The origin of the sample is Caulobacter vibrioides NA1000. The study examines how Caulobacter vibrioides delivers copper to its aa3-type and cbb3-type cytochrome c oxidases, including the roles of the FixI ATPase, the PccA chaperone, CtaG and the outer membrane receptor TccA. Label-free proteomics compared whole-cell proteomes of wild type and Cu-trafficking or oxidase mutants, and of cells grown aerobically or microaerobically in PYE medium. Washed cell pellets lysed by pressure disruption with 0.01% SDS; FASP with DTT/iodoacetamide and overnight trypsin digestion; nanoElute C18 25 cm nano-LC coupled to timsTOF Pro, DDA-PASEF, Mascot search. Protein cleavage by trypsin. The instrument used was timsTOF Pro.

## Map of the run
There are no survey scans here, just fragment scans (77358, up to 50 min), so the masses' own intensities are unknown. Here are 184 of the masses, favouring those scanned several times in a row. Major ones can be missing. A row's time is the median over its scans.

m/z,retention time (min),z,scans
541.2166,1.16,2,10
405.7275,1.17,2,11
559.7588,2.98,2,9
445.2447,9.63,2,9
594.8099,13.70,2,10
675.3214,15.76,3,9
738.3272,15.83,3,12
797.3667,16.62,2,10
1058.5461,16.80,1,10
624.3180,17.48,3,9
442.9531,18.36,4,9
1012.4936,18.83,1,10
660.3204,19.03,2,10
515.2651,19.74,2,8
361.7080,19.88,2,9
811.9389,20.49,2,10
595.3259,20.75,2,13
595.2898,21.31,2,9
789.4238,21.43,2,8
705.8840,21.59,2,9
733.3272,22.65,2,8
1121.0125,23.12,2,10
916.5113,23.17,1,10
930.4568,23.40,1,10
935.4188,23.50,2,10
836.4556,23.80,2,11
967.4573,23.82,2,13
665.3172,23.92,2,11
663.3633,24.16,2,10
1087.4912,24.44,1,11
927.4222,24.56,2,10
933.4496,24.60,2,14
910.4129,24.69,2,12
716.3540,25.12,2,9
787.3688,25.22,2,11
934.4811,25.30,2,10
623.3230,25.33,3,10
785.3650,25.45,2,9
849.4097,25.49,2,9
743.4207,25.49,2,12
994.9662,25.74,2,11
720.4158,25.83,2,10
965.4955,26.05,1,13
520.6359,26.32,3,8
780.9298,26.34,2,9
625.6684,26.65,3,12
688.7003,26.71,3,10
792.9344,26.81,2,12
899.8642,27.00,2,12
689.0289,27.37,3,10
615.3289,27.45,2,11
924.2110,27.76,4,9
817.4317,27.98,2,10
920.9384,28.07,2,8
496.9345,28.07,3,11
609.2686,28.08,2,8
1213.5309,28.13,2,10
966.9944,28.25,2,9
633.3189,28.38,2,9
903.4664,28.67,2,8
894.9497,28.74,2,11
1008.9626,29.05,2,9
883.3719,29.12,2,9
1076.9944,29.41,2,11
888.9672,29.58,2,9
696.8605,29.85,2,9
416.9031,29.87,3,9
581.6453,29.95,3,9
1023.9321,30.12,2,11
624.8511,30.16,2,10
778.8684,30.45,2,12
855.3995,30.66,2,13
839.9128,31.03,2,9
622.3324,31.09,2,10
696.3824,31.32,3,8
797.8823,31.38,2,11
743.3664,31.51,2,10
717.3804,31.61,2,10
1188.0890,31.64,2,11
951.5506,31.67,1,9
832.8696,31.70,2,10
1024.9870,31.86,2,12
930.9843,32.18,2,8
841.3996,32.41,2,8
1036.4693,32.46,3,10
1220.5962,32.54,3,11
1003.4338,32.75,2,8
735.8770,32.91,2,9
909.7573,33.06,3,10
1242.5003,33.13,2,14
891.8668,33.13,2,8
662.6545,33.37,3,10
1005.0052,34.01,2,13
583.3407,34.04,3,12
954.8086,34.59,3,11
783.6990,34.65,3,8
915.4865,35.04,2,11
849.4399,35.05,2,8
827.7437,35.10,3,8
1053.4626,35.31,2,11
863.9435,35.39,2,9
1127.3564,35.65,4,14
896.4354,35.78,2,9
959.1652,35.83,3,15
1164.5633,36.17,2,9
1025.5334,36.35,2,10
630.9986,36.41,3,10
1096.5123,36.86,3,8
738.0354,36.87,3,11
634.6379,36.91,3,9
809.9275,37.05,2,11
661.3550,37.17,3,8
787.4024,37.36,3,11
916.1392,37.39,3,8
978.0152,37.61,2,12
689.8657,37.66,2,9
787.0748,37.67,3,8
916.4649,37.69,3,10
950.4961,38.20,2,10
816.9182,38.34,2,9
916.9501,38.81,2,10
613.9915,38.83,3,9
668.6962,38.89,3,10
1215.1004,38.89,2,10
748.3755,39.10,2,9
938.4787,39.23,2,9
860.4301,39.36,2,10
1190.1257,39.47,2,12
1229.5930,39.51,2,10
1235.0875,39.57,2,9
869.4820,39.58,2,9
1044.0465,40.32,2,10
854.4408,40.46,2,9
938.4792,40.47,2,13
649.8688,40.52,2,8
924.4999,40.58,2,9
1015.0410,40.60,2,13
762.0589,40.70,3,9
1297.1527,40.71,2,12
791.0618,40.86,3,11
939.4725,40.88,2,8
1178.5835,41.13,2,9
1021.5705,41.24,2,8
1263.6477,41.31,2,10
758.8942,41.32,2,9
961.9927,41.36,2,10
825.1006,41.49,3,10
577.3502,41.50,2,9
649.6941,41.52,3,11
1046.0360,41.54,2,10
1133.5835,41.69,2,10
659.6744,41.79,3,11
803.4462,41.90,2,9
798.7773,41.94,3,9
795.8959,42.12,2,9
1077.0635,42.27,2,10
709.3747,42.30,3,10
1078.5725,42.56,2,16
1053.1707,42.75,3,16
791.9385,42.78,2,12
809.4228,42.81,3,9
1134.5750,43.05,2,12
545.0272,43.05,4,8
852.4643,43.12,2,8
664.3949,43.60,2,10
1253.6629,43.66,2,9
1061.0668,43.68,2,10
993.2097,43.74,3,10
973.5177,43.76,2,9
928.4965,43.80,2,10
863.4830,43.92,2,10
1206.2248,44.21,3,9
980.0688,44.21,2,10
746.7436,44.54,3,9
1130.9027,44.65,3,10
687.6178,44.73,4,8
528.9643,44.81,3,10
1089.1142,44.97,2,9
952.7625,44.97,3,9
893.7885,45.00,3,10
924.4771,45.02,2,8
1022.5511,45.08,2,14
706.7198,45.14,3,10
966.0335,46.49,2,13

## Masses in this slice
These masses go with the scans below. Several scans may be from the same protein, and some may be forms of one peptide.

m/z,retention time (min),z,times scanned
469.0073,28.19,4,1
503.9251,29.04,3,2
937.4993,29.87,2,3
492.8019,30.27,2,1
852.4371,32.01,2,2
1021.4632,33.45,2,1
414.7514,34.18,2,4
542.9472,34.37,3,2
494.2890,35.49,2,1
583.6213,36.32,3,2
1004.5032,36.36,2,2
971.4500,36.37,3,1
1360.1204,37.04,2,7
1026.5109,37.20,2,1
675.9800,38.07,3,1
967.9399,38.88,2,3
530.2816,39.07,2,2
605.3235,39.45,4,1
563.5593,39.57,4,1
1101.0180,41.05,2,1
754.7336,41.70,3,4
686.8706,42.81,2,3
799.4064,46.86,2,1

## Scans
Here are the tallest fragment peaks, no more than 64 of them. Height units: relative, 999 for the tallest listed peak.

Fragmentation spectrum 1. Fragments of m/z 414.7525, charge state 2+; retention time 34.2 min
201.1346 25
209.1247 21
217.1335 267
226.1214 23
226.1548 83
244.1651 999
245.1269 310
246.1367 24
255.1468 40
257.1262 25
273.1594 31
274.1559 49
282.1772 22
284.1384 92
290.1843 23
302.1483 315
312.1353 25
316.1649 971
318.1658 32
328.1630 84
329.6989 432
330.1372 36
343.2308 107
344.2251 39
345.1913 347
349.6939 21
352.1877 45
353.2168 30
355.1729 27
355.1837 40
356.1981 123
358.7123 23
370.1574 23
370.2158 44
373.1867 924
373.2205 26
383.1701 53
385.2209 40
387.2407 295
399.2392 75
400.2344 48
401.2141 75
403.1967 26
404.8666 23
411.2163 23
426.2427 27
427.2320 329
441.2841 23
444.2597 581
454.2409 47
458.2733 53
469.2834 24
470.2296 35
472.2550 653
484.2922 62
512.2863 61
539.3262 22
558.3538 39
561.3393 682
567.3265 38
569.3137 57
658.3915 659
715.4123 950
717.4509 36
Fragment ions: 226.1548 is y(2)-18; 244.1651 is y(2); 302.1483 is internal GPF; 316.1649 is internal PFA; 329.6989 is y(6)^2+; 343.2308 is y(3); 349.6939 is y(7)-17^2+; 373.1867 is internal GPFA; 512.2863 is internal PFAVP; 561.3393 is y(5); 567.3265 is b(6)-18; 658.3915 is y(6); 715.4123 is y(7)
Candidates:
* IGPFAVPK (98%)
From: 3-oxoacyl-[acyl-carrier-protein] synthase 1 (CCNA_03835, A0A0H3CCM3)

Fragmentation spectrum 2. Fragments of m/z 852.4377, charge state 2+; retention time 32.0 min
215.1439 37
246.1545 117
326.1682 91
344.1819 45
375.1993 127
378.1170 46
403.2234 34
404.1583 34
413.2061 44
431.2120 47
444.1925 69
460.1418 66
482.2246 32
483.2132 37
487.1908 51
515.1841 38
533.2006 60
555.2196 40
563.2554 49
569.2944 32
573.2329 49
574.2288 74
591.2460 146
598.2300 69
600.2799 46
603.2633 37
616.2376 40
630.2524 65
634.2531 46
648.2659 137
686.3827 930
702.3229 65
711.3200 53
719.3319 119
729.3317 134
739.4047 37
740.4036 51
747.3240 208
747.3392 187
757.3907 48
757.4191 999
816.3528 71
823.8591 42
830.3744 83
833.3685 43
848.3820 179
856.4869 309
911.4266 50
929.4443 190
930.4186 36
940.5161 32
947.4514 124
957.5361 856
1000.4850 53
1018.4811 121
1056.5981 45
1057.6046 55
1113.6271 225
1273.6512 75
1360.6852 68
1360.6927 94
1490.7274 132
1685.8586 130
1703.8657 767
Fragment ions: 246.1545 is y(2); 326.1682 is b(3)-18; 344.1819 is b(3); 375.1993 is y(3); 404.1583 is internal SC[Carbamidomethyl]GV; 413.2061 is b(4)-18; 431.2120 is b(4); 573.2329 is b(5)-18; 591.2460 is b(5); 630.2524 is b(6)-18; 648.2659 is b(6); 686.3827 is y(6); 729.3317 is b(7)-18; 739.4047 is y(7)-18; 747.3392 is b(7); 757.4191 is y(7); 830.3744 is b(8)-18; 848.3820 is b(8); 856.4869 is y(8); 929.4443 is b(9)-18; 940.5161 is y(9)-17; 947.4514 is b(9); 957.5361 is y(9); 1000.4850 is b(10)-18; 1018.4811 is b(10); 1056.5981 is y(10); 1057.6046 is y(10) M+1; 1113.6271 is y(11); 1273.6512 is y(12); 1360.6852 is y(13); 1703.8657 is precursor
Candidates:
* LTESC[Carbamidomethyl]GVTVAPTIEAR (99%)
From: Methylmalonyl-CoA mutase beta subunit (CCNA_02458, A0A0H3C946)

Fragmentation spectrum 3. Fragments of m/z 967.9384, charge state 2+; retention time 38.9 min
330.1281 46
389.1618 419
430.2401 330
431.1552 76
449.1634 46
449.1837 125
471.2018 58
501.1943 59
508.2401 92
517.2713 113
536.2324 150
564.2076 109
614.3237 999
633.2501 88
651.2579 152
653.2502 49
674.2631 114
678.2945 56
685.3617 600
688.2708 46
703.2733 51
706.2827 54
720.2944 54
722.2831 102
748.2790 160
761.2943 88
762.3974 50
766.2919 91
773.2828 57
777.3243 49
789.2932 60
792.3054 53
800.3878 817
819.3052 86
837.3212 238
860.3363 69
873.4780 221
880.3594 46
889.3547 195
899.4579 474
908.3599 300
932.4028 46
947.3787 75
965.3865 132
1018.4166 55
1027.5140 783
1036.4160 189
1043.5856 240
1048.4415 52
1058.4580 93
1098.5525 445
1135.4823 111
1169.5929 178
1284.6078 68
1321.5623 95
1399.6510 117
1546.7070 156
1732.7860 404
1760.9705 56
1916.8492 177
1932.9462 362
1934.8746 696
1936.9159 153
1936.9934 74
Fragment ions: 389.1618 is b(3); 430.2401 is y(4); 449.1634 is internal FDDA; 449.1837 is internal WFD; 508.2401 is a(4); 517.2713 is y(5); 536.2324 is b(4); 564.2076 is internal WFDD; 614.3237 is y(6); 633.2501 is b(5)-18; 651.2579 is b(5); 685.3617 is y(7); 748.2790 is b(6)-18; 766.2919 is b(6); 800.3878 is y(8); 819.3052 is b(7)-18; 837.3212 is b(7); 880.3594 is a(8); 899.4579 is y(9); 908.3599 is b(8); 947.3787 is b(9)-18; 965.3865 is b(9); 1018.4166 is b(10)-18; 1027.5140 is y(11); 1036.4160 is b(10); 1098.5525 is y(12); 1135.4823 is b(11); 1169.5929 is y(13); 1284.6078 is y(14); 1399.6510 is y(15); 1546.7070 is y(16); 1732.7860 is y(17); 1934.8746 is precursor
Candidates:
* AMWFDDAAGAVDAPSPSAR (99%)
From: NADH-quinone oxidoreductase subunit N (nuoN, A0A0H3CAW8)

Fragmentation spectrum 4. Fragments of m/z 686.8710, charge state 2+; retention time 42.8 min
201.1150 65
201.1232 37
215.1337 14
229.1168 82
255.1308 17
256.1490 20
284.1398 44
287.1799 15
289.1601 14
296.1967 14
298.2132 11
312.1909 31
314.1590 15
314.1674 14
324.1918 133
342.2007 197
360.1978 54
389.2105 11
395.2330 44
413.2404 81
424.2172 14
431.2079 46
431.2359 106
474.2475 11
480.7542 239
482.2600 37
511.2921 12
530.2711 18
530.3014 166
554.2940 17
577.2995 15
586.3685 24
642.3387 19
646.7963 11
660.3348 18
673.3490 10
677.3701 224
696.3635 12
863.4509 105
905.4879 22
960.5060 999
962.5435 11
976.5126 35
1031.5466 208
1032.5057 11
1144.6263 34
Fragment ions: 201.1232 is a(2); 229.1168 is b(2); 284.1398 is internal PW; 289.1601 is y(2); 324.1918 is b(3)-18; 342.2007 is b(3); 360.1978 is y(3); 395.2330 is b(4)-18; 413.2404 is b(4); 431.2079 is internal PWF; 431.2359 is y(4); 480.7542 is y(8)^2+; 530.2711 is internal PWFV; 530.3014 is y(5); 660.3348 is y(6)-17; 677.3701 is y(6); 696.3635 is b(6); 863.4509 is y(7); 960.5060 is y(8); 1031.5466 is y(9); 1144.6263 is y(10)
Candidates:
* EVLAPWFVAANR (99%)
From: Inner membrane protein (CCNA_00072, A0A0H3C2N3)

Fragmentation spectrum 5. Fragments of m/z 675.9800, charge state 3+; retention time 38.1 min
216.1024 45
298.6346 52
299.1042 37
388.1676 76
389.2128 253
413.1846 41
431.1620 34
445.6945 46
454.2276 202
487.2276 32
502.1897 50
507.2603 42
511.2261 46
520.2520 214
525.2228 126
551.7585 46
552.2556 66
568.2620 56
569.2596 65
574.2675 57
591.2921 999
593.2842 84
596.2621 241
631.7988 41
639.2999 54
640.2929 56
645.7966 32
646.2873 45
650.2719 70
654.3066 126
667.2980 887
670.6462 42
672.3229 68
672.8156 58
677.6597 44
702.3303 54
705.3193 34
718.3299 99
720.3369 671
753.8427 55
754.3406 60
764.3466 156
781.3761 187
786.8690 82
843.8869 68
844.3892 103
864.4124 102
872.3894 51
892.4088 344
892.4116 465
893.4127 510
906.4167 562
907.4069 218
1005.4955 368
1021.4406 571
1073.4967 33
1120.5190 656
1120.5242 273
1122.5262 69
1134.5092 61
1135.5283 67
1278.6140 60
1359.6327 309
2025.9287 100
Fragment ions: 298.6346 is b(5)^2+; 388.1676 is b(3); 389.2128 is y(3); 454.2276 is internal PQID; 502.1897 is internal DWEA; 511.2261 is y(8)^2+; 520.2520 is y(4); 525.2228 is b(4); 551.7585 is b(10)-18^2+; 552.2556 is b(10)-17^2+; 568.2620 is a(5); 574.2675 is y(5)-17; 591.2921 is y(5); 596.2621 is b(5); 631.7988 is y(10)^2+; 639.2999 is a(6); 650.2719 is b(6)-17; 667.2980 is b(6); 702.3303 is y(6)-18; 718.3299 is b(12)^2+; 720.3369 is y(6); 753.8427 is b(13)^2+; 754.3406 is b(13)^2+ M+1; 764.3466 is b(7); 864.4124 is a(8); 892.4088 is b(8); 906.4167 is y(7); 1005.4955 is b(9); 1021.4406 is y(8); 1120.5190 is b(10); 1134.5092 is y(9); 1359.6327 is y(11); 2025.9287 is precursor
Candidates:
* C[Carbamidomethyl]QVHAAPQIDWEAMVDR (99%)
From: 3-oxoacyl-[acyl-carrier-protein] synthase 1 (CCNA_03835, A0A0H3CCM3)

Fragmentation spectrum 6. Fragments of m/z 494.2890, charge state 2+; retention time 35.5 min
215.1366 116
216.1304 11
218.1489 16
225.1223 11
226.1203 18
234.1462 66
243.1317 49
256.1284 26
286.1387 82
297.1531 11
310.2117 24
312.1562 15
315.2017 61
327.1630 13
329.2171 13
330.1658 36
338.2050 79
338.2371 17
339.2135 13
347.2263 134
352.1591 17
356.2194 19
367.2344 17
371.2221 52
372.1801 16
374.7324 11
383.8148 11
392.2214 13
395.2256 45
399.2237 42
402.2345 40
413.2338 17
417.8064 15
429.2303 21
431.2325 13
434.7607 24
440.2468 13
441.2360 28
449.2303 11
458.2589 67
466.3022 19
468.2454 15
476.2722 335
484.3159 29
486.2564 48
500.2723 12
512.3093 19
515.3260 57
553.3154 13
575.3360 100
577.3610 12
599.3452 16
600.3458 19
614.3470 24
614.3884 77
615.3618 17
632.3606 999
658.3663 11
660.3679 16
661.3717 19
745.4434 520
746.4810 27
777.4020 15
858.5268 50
Fragment ions: 215.1366 is a(2); 216.1304 is y(2)-18; 225.1223 is b(2)-18; 234.1462 is y(2); 243.1317 is b(2); 286.1387 is internal GVE; 312.1562 is internal ELS-18; 329.2171 is y(3)-18; 330.1658 is internal ELS; 338.2050 is b(3)-18; 347.2263 is y(3); 356.2194 is b(3); 395.2256 is b(4)-18; 399.2237 is internal LGVE; 413.2338 is b(4); 429.2303 is internal VELS; 458.2589 is y(4)-18; 476.2722 is y(4); 512.3093 is b(5); 575.3360 is y(5); 614.3470 is y(6)-18; 632.3606 is y(6); 745.4434 is y(7); 858.5268 is y(8)
Candidates:
* ELLGVELSK (99%)
From: Ribonuclease D (CCNA_03717, A0A0H3CFR3)

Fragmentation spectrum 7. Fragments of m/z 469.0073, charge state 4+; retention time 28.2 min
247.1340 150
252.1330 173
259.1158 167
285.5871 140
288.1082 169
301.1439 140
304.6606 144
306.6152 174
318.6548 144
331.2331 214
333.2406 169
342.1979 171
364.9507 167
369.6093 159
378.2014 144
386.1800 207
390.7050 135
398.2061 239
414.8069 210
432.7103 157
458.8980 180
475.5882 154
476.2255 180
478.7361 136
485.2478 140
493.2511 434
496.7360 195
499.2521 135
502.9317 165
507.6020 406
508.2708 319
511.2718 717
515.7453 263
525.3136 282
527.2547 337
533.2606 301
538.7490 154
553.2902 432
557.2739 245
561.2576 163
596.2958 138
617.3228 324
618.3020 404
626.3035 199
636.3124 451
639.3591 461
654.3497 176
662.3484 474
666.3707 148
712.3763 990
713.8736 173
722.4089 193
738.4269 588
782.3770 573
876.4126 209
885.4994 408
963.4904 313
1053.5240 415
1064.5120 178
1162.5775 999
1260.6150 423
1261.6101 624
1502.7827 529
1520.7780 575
Fragment ions: 331.2331 is y(3); 386.1800 is internal THF; 398.2061 is internal PTAQ; 485.2478 is internal THFV; 499.2521 is internal PTAQT; 507.6020 is y(14)^3+; 525.3136 is y(5); 553.2902 is y(10)-18^2+; 617.3228 is y(11)-18^2+; 636.3124 is internal PTAQTH; 639.3591 is y(6); 712.3763 is y(13)^2+; 738.4269 is y(7); 885.4994 is y(8); 1502.7827 is y(14)-18; 1520.7780 is y(14)
Candidates:
* AAPIPTAQTHFVNGHALK (90%)
From: Peptide methionine sulfoxide reductase MsrA 1 (msrA1, Q9A9I6)

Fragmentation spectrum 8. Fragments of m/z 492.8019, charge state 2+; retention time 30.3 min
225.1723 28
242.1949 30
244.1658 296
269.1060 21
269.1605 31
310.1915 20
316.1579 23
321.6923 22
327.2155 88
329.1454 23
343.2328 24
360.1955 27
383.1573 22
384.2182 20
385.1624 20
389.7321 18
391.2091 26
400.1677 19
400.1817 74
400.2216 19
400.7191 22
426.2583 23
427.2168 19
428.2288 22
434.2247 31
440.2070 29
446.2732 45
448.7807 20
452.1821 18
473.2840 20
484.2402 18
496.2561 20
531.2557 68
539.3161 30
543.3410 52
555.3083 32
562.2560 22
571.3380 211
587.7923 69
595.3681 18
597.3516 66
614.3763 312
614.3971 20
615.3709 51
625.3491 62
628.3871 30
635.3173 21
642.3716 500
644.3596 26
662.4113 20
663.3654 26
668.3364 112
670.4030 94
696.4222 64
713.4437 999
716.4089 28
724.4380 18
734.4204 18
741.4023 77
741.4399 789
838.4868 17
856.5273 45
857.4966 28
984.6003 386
Fragment ions: 242.1949 is a(2); 244.1658 is y(2); 310.1915 is b(3)-17; 321.6923 is b(6)^2+; 327.2155 is b(3); 343.2328 is y(3); 543.3410 is a(5); 571.3380 is b(5); 614.3763 is a(6); 625.3491 is b(6)-17; 642.3716 is b(6); 713.4437 is a(7); 741.4399 is b(7); 838.4868 is b(8); 984.6003 is precursor
Candidates:
* RIGPFAVPK (99%)
From: 3-oxoacyl-[acyl-carrier-protein] synthase 1 (CCNA_03835, A0A0H3CCM3)

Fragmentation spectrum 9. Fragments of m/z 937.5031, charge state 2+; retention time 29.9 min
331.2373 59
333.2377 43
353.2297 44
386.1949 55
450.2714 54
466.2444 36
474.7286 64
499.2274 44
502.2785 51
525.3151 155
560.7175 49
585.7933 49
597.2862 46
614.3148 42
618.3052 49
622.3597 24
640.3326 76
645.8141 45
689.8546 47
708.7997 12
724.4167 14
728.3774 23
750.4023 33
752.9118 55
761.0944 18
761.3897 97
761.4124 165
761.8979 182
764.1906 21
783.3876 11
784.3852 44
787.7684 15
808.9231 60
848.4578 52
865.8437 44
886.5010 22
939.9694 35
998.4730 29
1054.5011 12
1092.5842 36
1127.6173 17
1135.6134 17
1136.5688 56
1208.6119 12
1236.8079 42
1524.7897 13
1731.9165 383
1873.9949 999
Fragment ions: 331.2373 is y(3); 450.2714 is b(5); 499.2274 is internal HFVN[Deamidated]; 525.3151 is y(5); 618.3052 is y(11)-17^2+; 622.3597 is b(7); 640.3326 is y(6); 750.4023 is b(8); 761.3897 is y(14)^2+; 808.9231 is y(15)-18^2+; 1731.9165 is y(16); 1873.9949 is precursor
Candidates:
* AAPIPTAQTHFVN[Deamidated]GHALK (65%)
From: Peptide methionine sulfoxide reductase MsrA 1 (msrA1, Q9A9I6), if the peptide is right

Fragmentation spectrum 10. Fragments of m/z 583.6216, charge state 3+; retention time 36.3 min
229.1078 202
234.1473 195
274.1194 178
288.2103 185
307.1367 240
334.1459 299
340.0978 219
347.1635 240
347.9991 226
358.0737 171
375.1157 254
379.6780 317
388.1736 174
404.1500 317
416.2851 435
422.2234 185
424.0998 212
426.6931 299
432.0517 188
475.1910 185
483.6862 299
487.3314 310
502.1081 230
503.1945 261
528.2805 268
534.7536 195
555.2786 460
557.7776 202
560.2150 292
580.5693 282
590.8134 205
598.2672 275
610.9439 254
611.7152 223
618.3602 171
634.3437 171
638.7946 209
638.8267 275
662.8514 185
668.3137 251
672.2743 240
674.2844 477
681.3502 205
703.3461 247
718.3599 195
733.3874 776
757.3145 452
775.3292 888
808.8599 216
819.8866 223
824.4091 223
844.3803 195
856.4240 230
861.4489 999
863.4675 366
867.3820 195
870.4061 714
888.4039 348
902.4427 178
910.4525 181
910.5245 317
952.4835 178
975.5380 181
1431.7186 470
Fragment ions: 388.1736 is b(7)^2+; 416.2851 is y(4); 422.2234 is y(8)-18^2+; 487.3314 is y(5); 618.3602 is y(6); 674.2844 is b(6); 733.3874 is y(7); 757.3145 is b(7)-18; 775.3292 is b(7); 824.4091 is b(8)-64; 861.4489 is y(8); 870.4061 is b(8)-18; 888.4039 is b(8)
Candidates:
* DGKPM[Oxidation]ETIQDMAGLVK (90%)
From: NADH-quinone oxidoreductase subunit N (nuoN, A0A0H3CAW8)

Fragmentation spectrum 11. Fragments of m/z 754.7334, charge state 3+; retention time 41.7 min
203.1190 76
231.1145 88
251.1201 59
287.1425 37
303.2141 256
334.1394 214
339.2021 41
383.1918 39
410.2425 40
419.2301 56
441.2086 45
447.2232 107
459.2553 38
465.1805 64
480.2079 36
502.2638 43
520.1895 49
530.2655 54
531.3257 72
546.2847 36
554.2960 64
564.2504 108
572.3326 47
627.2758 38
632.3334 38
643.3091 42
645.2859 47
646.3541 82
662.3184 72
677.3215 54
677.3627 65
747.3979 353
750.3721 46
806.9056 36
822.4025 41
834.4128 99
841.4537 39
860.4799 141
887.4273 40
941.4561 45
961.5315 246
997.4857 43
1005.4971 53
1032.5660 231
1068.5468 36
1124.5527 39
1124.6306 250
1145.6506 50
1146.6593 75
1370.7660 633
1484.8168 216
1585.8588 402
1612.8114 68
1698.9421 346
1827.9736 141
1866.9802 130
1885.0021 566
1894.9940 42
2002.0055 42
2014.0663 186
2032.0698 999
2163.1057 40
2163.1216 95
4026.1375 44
Fragment ions: 203.1190 is a(2); 231.1145 is b(2); 303.2141 is y(2); 334.1394 is internal FGE; 339.2021 is internal PQL; 410.2425 is internal PQLA; 441.2086 is internal TNPQ; 447.2232 is internal FGEI; 465.1805 is internal MFGE; 531.3257 is y(4); 564.2504 is b(5); 646.3541 is y(5); 677.3215 is b(6); 677.3627 is y(12)-17^2+; 747.3979 is y(6); 841.4537 is y(15)-17^2+; 860.4799 is y(7); 961.5315 is y(8); 1032.5660 is y(9); 1145.6506 is y(10); 1370.7660 is y(12); 1484.8168 is y(13); 1585.8588 is y(14); 1698.9421 is y(15); 1827.9736 is y(16); 1866.9802 is y(17)-18; 1885.0021 is y(17); 2014.0663 is y(18)-18; 2032.0698 is y(18); 2163.1057 is y(19)
Candidates:
* VMFGEITNPQLATITDLDKR (99%)
From: NADH-quinone oxidoreductase chain M (nuoM, A0A0H3C7Z6)

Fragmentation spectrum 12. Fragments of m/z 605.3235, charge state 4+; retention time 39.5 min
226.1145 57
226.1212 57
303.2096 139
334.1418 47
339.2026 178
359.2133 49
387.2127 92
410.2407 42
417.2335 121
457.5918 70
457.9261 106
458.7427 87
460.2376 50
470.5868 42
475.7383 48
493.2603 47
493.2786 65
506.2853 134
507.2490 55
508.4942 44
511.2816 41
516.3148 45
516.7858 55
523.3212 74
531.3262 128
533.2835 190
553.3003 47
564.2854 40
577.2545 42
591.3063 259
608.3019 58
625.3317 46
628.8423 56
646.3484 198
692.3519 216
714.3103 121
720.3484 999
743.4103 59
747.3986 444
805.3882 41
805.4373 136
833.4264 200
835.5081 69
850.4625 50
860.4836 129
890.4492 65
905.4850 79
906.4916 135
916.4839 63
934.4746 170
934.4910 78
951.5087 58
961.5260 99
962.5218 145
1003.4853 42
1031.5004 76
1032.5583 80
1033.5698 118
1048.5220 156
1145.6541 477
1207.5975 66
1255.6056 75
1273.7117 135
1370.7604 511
Compared with scan 11, the neutral mass is about 156.09 Da heavier. Shared peaks include scan 11's y(4), y(5), y(6), y(7), y(8), y(9), y(10) and y(12). Shifted by that mass: that scan's b(5) to 720.3484 (b(6) here), b(6) to 833.4264 (b(7) here).
Fragment ions: 303.2096 is y(2); 334.1418 is internal FGE; 339.2026 is internal PQL; 387.2127 is b(3); 410.2407 is internal PQLA; 457.5918 is y(12)^3+; 457.9261 is y(12)^3+ M+1; 458.7427 is b(8)-18^2+; 516.7858 is y(9)^2+; 531.3262 is y(4); 564.2854 is b(10)-18^2+; 591.3063 is b(5); 628.8423 is y(11)-17^2+; 646.3484 is y(5); 692.3519 is a(6); 720.3484 is b(6); 747.3986 is y(6); 805.4373 is a(7); 833.4264 is b(7); 860.4836 is y(7); 905.4850 is y(16)-18^2+; 916.4839 is b(8)-18; 934.4746 is b(8); 934.4910 is y(17)-17^2+; 961.5260 is y(8); 1031.5004 is b(9)-17; 1032.5583 is y(9); 1048.5220 is b(9); 1145.6541 is y(10); 1255.6056 is b(11)-18; 1273.7117 is y(11); 1370.7604 is y(12)
Candidates:
* RVMFGEITNPQLATITDLDKR (99%)
From: NADH-quinone oxidoreductase chain M (nuoM, A0A0H3C7Z6)

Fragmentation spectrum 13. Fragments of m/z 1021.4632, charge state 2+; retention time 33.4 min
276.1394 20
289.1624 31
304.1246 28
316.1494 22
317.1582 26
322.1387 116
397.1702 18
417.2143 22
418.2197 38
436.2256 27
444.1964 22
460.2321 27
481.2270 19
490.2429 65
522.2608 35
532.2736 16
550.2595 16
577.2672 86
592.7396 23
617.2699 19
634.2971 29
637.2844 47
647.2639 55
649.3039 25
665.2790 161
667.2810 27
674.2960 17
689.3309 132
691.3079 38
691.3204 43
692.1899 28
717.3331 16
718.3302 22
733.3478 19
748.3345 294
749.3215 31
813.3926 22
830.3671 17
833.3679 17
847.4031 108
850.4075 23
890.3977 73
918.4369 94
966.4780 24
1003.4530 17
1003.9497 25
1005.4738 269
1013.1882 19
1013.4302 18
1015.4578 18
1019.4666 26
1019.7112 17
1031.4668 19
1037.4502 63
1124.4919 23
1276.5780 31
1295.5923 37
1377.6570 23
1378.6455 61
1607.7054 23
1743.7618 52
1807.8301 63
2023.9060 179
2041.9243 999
Against scan 5, this peptide measures about 15.99 Da heavier. Shared peaks include that scan's b(9) and b(12)^2+. Shifted by that mass: scan 5's y(8) to 1037.4502.
Fragment ions: 718.3302 is b(12)^2+; 1005.4738 is b(9); 1037.4502 is y(8); 2041.9243 is precursor
Candidates:
* C[Carbamidomethyl]QVHAAPQIDWEAM[Oxidation]VDR (60%)
From: 3-oxoacyl-[acyl-carrier-protein] synthase 1 (CCNA_03835, A0A0H3CCM3), if the peptide is right

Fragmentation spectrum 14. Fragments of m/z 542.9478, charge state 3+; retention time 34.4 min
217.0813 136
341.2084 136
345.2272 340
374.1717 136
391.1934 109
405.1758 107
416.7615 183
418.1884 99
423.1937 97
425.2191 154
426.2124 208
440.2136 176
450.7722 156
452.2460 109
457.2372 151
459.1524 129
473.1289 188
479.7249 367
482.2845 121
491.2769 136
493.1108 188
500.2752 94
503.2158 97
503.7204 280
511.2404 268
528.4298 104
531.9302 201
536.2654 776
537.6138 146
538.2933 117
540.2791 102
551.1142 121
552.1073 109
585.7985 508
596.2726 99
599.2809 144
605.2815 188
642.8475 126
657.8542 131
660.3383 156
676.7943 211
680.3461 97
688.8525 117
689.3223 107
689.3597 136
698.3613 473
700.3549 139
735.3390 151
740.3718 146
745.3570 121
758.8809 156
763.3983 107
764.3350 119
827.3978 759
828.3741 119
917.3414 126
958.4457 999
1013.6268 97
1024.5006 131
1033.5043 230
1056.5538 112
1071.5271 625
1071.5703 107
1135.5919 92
Fragment ions: 217.0813 is internal ES; 345.2272 is y(3); 440.2136 is b(4)-17; 457.2372 is b(4); 479.7249 is y(8)^2+; 482.2845 is y(4); 503.2158 is internal LMEE; 536.2654 is y(9)^2+; 538.2933 is b(5)-18; 585.7985 is y(10)^2+; 680.3461 is y(6)-18; 698.3613 is y(6); 827.3978 is y(7); 958.4457 is y(8); 1071.5271 is y(9)
Candidates:
* NTQLVLMEESHLGR (99%)
From: Methylmalonyl-CoA mutase beta subunit (CCNA_02458, A0A0H3C946)

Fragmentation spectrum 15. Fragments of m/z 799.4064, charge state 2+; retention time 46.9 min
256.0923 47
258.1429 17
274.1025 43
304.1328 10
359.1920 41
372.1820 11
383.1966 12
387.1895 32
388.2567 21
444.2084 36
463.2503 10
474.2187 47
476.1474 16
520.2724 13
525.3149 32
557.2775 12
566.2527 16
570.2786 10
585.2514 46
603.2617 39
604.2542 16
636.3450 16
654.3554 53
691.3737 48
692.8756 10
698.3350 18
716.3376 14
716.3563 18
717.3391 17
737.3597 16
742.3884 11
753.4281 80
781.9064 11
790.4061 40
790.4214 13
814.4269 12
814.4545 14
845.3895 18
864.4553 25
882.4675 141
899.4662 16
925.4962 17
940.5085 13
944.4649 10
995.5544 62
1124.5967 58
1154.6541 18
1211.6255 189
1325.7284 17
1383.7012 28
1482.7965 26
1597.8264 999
Fragment ions: 256.0923 is b(3)-18; 258.1429 is internal GLS; 274.1025 is b(3); 359.1920 is a(4); 387.1895 is b(4); 388.2567 is y(4); 474.2187 is b(5); 525.3149 is y(5); 585.2514 is b(6)-18; 603.2617 is b(6); 636.3450 is y(6)-18; 654.3554 is y(6); 691.3737 is y(13)^2+; 698.3350 is b(7)-18; 716.3376 is b(7); 717.3391 is b(14)-18^2+; 753.4281 is y(7); 790.4061 is precursor-18^2+; 845.3895 is b(8); 864.4553 is y(8)-18; 882.4675 is y(8); 944.4649 is b(9); 995.5544 is y(9); 1124.5967 is y(10); 1211.6255 is y(11); 1482.7965 is y(14)
Candidates:
* DTGLSEIEVEHAGLK (99%)
From: Biotin carboxyl carrier protein of acetyl-CoA carboxylase (CCNA_01960, A0A0H3C9I8)

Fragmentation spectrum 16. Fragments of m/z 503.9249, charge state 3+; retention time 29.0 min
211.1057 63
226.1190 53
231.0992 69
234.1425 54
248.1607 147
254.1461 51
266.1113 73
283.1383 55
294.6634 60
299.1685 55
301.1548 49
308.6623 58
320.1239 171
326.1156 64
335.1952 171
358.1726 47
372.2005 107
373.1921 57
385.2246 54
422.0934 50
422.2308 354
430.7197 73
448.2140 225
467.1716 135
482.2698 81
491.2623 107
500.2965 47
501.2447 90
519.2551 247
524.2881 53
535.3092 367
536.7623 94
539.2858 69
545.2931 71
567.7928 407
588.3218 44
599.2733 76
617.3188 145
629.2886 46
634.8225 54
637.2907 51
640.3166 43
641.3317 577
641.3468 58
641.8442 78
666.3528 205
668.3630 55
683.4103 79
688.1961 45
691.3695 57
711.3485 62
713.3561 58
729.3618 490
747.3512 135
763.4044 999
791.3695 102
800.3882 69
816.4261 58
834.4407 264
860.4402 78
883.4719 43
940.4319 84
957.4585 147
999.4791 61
Fragment ions: 211.1057 is b(2)-18; 248.1607 is y(2); 320.1239 is internal FGD; 335.1952 is y(3); 358.1726 is b(3)-18; 422.2308 is y(4); 535.3092 is y(5); 539.2858 is y(10)^2+; 567.7928 is y(11)^2+; 641.3317 is y(12)^2+; 666.3528 is y(6); 729.3618 is b(7)-18; 763.4044 is y(7); 816.4261 is y(8)-18; 834.4407 is y(8); 957.4585 is b(9)-18
Candidates:
* EVFGDKAPMISSTK (99%)
From: 3-oxoacyl-[acyl-carrier-protein] synthase 1 (CCNA_03835, A0A0H3CCM3)

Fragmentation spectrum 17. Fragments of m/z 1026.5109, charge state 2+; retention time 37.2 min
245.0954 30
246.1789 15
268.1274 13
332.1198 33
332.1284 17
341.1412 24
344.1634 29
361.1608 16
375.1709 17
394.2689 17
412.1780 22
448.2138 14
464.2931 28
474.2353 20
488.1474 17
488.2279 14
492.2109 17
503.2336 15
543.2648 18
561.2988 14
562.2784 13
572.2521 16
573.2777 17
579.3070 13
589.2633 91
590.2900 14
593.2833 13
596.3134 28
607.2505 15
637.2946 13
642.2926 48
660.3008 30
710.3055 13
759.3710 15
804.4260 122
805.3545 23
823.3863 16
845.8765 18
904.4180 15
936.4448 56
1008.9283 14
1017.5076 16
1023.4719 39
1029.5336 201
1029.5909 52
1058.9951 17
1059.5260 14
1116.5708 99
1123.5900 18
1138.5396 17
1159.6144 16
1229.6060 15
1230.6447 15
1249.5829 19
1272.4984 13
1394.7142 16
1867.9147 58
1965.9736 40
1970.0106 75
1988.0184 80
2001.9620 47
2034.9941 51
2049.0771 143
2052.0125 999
Fragment ions: 246.1789 is y(2); 268.1274 is b(3)-64; 332.1284 is b(3); 344.1634 is internal PM[Oxidation]V; 464.2931 is y(4); 561.2988 is y(5)-18; 562.2784 is y(5)-17; 579.3070 is y(5); 589.2633 is b(6); 642.2926 is b(7)-18; 660.3008 is b(7); 804.4260 is y(8); 805.3545 is b(8)-18; 936.4448 is b(9); 1017.5076 is precursor-18^2+; 1023.4719 is b(10); 1029.5336 is y(10); 1116.5708 is y(11); 1867.9147 is y(18); 2052.0125 is precursor
Candidates:
* SPM[Oxidation]VGTAYLSPQPGADAFVK (99%)
From: Biotin carboxyl carrier protein of acetyl-CoA carboxylase (CCNA_01960, A0A0H3C9I8)

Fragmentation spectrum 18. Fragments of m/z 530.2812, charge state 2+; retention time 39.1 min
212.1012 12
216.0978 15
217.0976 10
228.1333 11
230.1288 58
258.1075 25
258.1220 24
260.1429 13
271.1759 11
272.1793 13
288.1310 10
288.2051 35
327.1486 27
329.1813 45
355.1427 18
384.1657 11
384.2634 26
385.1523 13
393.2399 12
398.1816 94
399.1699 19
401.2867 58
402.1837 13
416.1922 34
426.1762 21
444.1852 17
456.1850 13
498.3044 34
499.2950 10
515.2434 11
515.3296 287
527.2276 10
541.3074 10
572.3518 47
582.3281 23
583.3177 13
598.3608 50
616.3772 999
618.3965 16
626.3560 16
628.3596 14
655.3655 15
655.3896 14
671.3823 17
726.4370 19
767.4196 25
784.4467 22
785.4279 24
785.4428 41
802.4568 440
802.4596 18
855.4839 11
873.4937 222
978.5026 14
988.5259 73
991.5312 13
Fragment ions: 216.0978 is internal TN; 228.1333 is internal NL; 230.1288 is internal AW-28; 258.1075 is b(3); 258.1220 is internal AW; 271.1759 is y(2)-17; 288.2051 is y(2); 329.1813 is internal TNL; 384.2634 is y(3)-17; 401.2867 is y(3); 416.1922 is a(4); 426.1762 is b(4)-18; 444.1852 is b(4); 498.3044 is y(4)-17; 515.3296 is y(4); 527.2276 is b(5)-18; 598.3608 is y(5)-18; 616.3772 is y(5); 784.4467 is y(6)-18; 785.4279 is y(6)-17; 802.4568 is y(6); 855.4839 is y(7)-18; 873.4937 is y(7); 988.5259 is y(8)
Candidates:
* ADAWTNLLR (99%)
From: Methylmalonyl-CoA mutase beta subunit (CCNA_02458, A0A0H3C946)

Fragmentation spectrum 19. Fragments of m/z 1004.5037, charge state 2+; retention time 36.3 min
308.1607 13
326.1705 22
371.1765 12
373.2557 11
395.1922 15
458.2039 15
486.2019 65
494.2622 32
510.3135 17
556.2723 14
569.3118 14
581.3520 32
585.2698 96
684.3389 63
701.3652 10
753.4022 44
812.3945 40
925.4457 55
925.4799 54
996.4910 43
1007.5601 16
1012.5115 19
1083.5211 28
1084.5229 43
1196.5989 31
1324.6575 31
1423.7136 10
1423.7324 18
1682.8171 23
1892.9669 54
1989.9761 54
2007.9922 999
Fragment ions: 308.1607 is b(3)-18; 326.1705 is b(3); 371.1765 is internal PLC[Carbamidomethyl]; 373.2557 is y(3); 458.2039 is a(4); 486.2019 is b(4); 510.3135 is y(4); 569.3118 is internal PLC[Carbamidomethyl]VV; 581.3520 is y(5); 585.2698 is b(5); 684.3389 is b(6); 753.4022 is y(7); 812.3945 is b(7); 925.4457 is y(9); 925.4799 is b(8); 996.4910 is y(10); 1012.5115 is b(9); 1083.5211 is y(11); 1196.5989 is y(12); 1324.6575 is y(13); 1423.7324 is y(14); 1682.8171 is y(16); 1892.9669 is y(18); 2007.9922 is precursor
Candidates:
* DPLC[Carbamidomethyl]VVQLSAGDGDAHVVR (99%)
From: Ribonuclease D (CCNA_03717, A0A0H3CFR3)

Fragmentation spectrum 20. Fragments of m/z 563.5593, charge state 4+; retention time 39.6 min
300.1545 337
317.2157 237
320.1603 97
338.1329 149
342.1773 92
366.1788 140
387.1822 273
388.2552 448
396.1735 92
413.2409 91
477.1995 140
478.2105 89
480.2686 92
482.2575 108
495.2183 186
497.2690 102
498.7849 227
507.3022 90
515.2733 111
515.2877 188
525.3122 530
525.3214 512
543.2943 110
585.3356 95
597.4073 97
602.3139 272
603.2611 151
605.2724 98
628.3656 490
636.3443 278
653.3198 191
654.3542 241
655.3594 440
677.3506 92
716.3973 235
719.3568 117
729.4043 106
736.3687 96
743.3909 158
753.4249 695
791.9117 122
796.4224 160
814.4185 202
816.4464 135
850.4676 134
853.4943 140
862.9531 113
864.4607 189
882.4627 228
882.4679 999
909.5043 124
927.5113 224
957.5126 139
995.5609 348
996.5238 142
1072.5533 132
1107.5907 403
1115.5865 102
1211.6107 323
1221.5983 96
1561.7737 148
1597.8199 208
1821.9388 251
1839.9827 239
Fragment ions: 300.1545 is b(3); 317.2157 is y(3); 366.1788 is internal VEH; 388.2552 is y(4); 413.2409 is b(4); 495.2183 is internal EVEH; 525.3122 is y(5); 636.3443 is y(6)-18; 654.3542 is y(6); 753.4249 is y(7); 864.4607 is y(8)-18; 882.4679 is y(8); 909.5043 is b(9)-18; 927.5113 is b(9); 995.5609 is y(9); 996.5238 is b(19)^2+; 1211.6107 is y(11); 1597.8199 is y(15); 1821.9388 is y(17)-17
Candidates:
* LADILKDTGLSEIEVEHAGLK (50%)
* IADILKDTGLSEIEVEHAGLK (50%)
From: Biotin carboxyl carrier protein of acetyl-CoA carboxylase (CCNA_01960, A0A0H3C9I8)

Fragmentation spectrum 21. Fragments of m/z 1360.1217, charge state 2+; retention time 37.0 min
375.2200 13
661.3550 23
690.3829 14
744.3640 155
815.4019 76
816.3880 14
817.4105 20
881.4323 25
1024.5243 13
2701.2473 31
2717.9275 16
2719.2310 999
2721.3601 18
Fragment ions: 661.3550 is b(6); 744.3640 is y(8); 815.4019 is y(9); 881.4323 is b(8); 2719.2310 is precursor
Candidates:
* IYGEVVGYAANSDGYDMVAPSGEGAAR (60%)
From: 3-oxoacyl-[acyl-carrier-protein] synthase 1 (CCNA_03835, A0A0H3CCM3), if the peptide is right

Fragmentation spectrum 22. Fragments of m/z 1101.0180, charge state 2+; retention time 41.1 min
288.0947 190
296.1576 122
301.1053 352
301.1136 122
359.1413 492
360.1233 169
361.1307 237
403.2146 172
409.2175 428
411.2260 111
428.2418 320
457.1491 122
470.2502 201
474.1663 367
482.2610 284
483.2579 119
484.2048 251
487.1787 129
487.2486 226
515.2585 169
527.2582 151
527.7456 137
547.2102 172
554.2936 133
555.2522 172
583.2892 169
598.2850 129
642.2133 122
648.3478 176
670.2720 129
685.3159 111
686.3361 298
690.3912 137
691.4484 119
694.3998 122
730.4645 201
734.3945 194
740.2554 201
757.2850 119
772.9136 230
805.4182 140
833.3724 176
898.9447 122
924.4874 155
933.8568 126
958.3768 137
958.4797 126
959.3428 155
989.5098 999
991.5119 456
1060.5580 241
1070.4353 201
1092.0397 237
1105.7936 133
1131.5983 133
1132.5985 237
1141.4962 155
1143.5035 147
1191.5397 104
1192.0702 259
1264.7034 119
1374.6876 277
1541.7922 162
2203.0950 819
Fragment ions: 301.1136 is internal NAD; 359.1413 is b(3); 409.2175 is y(3); 411.2260 is internal PAEI; 474.1663 is b(4); 482.2610 is internal PAEIA; 642.2133 is b(6)-18; 690.3912 is y(6); 740.2554 is b(7)-17; 757.2850 is b(7); 805.4182 is y(7); 989.5098 is y(9); 1060.5580 is y(10); 1070.4353 is b(10); 1131.5983 is y(11); 1141.4962 is b(11); 1541.7922 is y(15)
Candidates:
* [Acetyl]-MNADADPAEIAAPSDPALYAR (99%)
From: Inner membrane protein (CCNA_00072, A0A0H3C2N3)

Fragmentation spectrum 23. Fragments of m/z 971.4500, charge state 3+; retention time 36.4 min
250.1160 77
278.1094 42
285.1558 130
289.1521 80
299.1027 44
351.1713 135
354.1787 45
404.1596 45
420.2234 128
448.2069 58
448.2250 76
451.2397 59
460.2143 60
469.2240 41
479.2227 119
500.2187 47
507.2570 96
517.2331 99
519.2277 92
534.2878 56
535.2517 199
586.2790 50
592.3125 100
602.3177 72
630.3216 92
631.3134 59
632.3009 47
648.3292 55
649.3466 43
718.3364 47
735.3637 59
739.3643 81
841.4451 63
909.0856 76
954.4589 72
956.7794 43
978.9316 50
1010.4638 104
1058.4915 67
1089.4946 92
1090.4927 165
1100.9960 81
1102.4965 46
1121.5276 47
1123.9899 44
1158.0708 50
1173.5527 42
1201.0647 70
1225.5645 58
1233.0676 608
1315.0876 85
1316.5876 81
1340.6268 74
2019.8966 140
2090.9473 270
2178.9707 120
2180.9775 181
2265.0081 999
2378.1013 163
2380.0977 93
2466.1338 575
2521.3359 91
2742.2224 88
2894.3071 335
Fragment ions: 285.1558 is b(3); 351.1713 is y(3); 404.1596 is internal AC[Carbamidomethyl]AT; 420.2234 is a(4); 448.2250 is b(4); 479.2227 is y(4); 507.2570 is a(5); 517.2331 is b(5)-18; 535.2517 is b(5); 592.3125 is y(5); 630.3216 is b(6)-18; 631.3134 is b(6)-17; 648.3292 is b(6); 718.3364 is b(7)-17; 735.3637 is b(7); 1010.4638 is y(19)^2+; 1089.4946 is y(21)^2+; 1123.9899 is y(22)-18^2+; 1201.0647 is y(24)-64^2+; 1225.5645 is b(12); 1233.0676 is y(24)^2+; 2019.8966 is y(19); 2090.9473 is y(20); 2265.0081 is y(22); 2378.1013 is y(23); 2742.2224 is y(26)
Candidates:
* GINYSISSAC[Carbamidomethyl]ATSAHC[Carbamidomethyl]IGAAAEQIQM[Oxidation]GK (90%)
From: 3-oxoacyl-[acyl-carrier-protein] synthase 1 (CCNA_03835, A0A0H3CCM3)

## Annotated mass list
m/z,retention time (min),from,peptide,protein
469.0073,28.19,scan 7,AAPIPTAQTHFVNGHALK,msrA1
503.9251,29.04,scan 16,EVFGDKAPMISSTK,3-oxoacyl-[acyl-carrier-protein] synthase 1 (A0A0H3CCM3)
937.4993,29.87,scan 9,AAPIPTAQTHFVN[Deamidated]GHALK (uncertain),"msrA1, if the peptide is right"
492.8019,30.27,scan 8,RIGPFAVPK,3-oxoacyl-[acyl-carrier-protein] synthase 1 (A0A0H3CCM3)
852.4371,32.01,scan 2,LTESC[Carbamidomethyl]GVTVAPTIEAR,Methylmalonyl-CoA mutase beta subunit (A0A0H3C946)
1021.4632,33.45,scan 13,C[Carbamidomethyl]QVHAAPQIDWEAM[Oxidation]VDR (uncertain),"3-oxoacyl-[acyl-carrier-protein] synthase 1 (A0A0H3CCM3), if the peptide is right"
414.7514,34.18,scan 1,IGPFAVPK,3-oxoacyl-[acyl-carrier-protein] synthase 1 (A0A0H3CCM3)
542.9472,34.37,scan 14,NTQLVLMEESHLGR,Methylmalonyl-CoA mutase beta subunit (A0A0H3C946)
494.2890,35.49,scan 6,ELLGVELSK,Ribonuclease D (A0A0H3CFR3)
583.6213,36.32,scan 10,DGKPM[Oxidation]ETIQDMAGLVK,nuoN
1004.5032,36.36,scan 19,DPLC[Carbamidomethyl]VVQLSAGDGDAHVVR,Ribonuclease D (A0A0H3CFR3)
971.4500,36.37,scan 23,GINYSISSAC[Carbamidomethyl]ATSAHC[Carbamidomethyl]IGAAAEQIQM[Oxidation]GK,3-oxoacyl-[acyl-carrier-protein] synthase 1 (A0A0H3CCM3)
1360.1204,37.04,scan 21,IYGEVVGYAANSDGYDMVAPSGEGAAR (uncertain),"3-oxoacyl-[acyl-carrier-protein] synthase 1 (A0A0H3CCM3), if the peptide is right"
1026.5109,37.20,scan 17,SPM[Oxidation]VGTAYLSPQPGADAFVK,Biotin carboxyl carrier protein of acetyl-CoA carboxylase (A0A0H3C9I8)
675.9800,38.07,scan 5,C[Carbamidomethyl]QVHAAPQIDWEAMVDR,3-oxoacyl-[acyl-carrier-protein] synthase 1 (A0A0H3CCM3)
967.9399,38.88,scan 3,AMWFDDAAGAVDAPSPSAR,nuoN
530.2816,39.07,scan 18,ADAWTNLLR,Methylmalonyl-CoA mutase beta subunit (A0A0H3C946)
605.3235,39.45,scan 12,RVMFGEITNPQLATITDLDKR,nuoM
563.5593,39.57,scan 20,LADILKDTGLSEIEVEHAGLK (I or L uncertain),Biotin carboxyl carrier protein of acetyl-CoA carboxylase (A0A0H3C9I8)
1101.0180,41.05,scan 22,[Acetyl]-MNADADPAEIAAPSDPALYAR,Inner membrane protein (A0A0H3C2N3)
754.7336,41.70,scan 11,VMFGEITNPQLATITDLDKR,nuoM
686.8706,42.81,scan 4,EVLAPWFVAANR,Inner membrane protein (A0A0H3C2N3)
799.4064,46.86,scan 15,DTGLSEIEVEHAGLK,Biotin carboxyl carrier protein of acetyl-CoA carboxylase (A0A0H3C9I8)

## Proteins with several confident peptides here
- Scans 1, 5, 8, 16 and 23: 5 peptides of 3-oxoacyl-[acyl-carrier-protein] synthase 1 (CCNA_03835, A0A0H3CCM3). These scans cover residues 46-62, 126-134, 152-179 and 314-327 of its 403 residues. Scans 13 and 21 may belong here too.
- Scans 2, 14 and 18: 3 peptides of Methylmalonyl-CoA mutase beta subunit (CCNA_02458, A0A0H3C946). These scans cover residues 279-294, 303-311 and 349-362 of its 483 residues.
- Scans 3 and 10: 2 peptides of NADH-quinone oxidoreductase subunit N (nuoN, A0A0H3CAW8). These scans cover residues 351-366 and 433-451 of its 486 residues.
- Scans 4 and 22: 2 peptides of Inner membrane protein (CCNA_00072, A0A0H3C2N3). These scans cover residues 1-21 and 256-267 of its 298 residues.
- Scans 6 and 19: 2 peptides of Ribonuclease D (CCNA_03717, A0A0H3CFR3). These scans cover residues 35-53 and 123-131 of its 205 residues.
- Scans 11 and 12: 2 peptides of NADH-quinone oxidoreductase chain M (nuoM, A0A0H3C7Z6). These scans cover residues 437-457 of its 500 residues.
- Scans 15, 17 and 20: 3 peptides of Biotin carboxyl carrier protein of acetyl-CoA carboxylase (CCNA_01960, A0A0H3C9I8). These scans cover residues 24-44 and 99-118 of its 170 residues.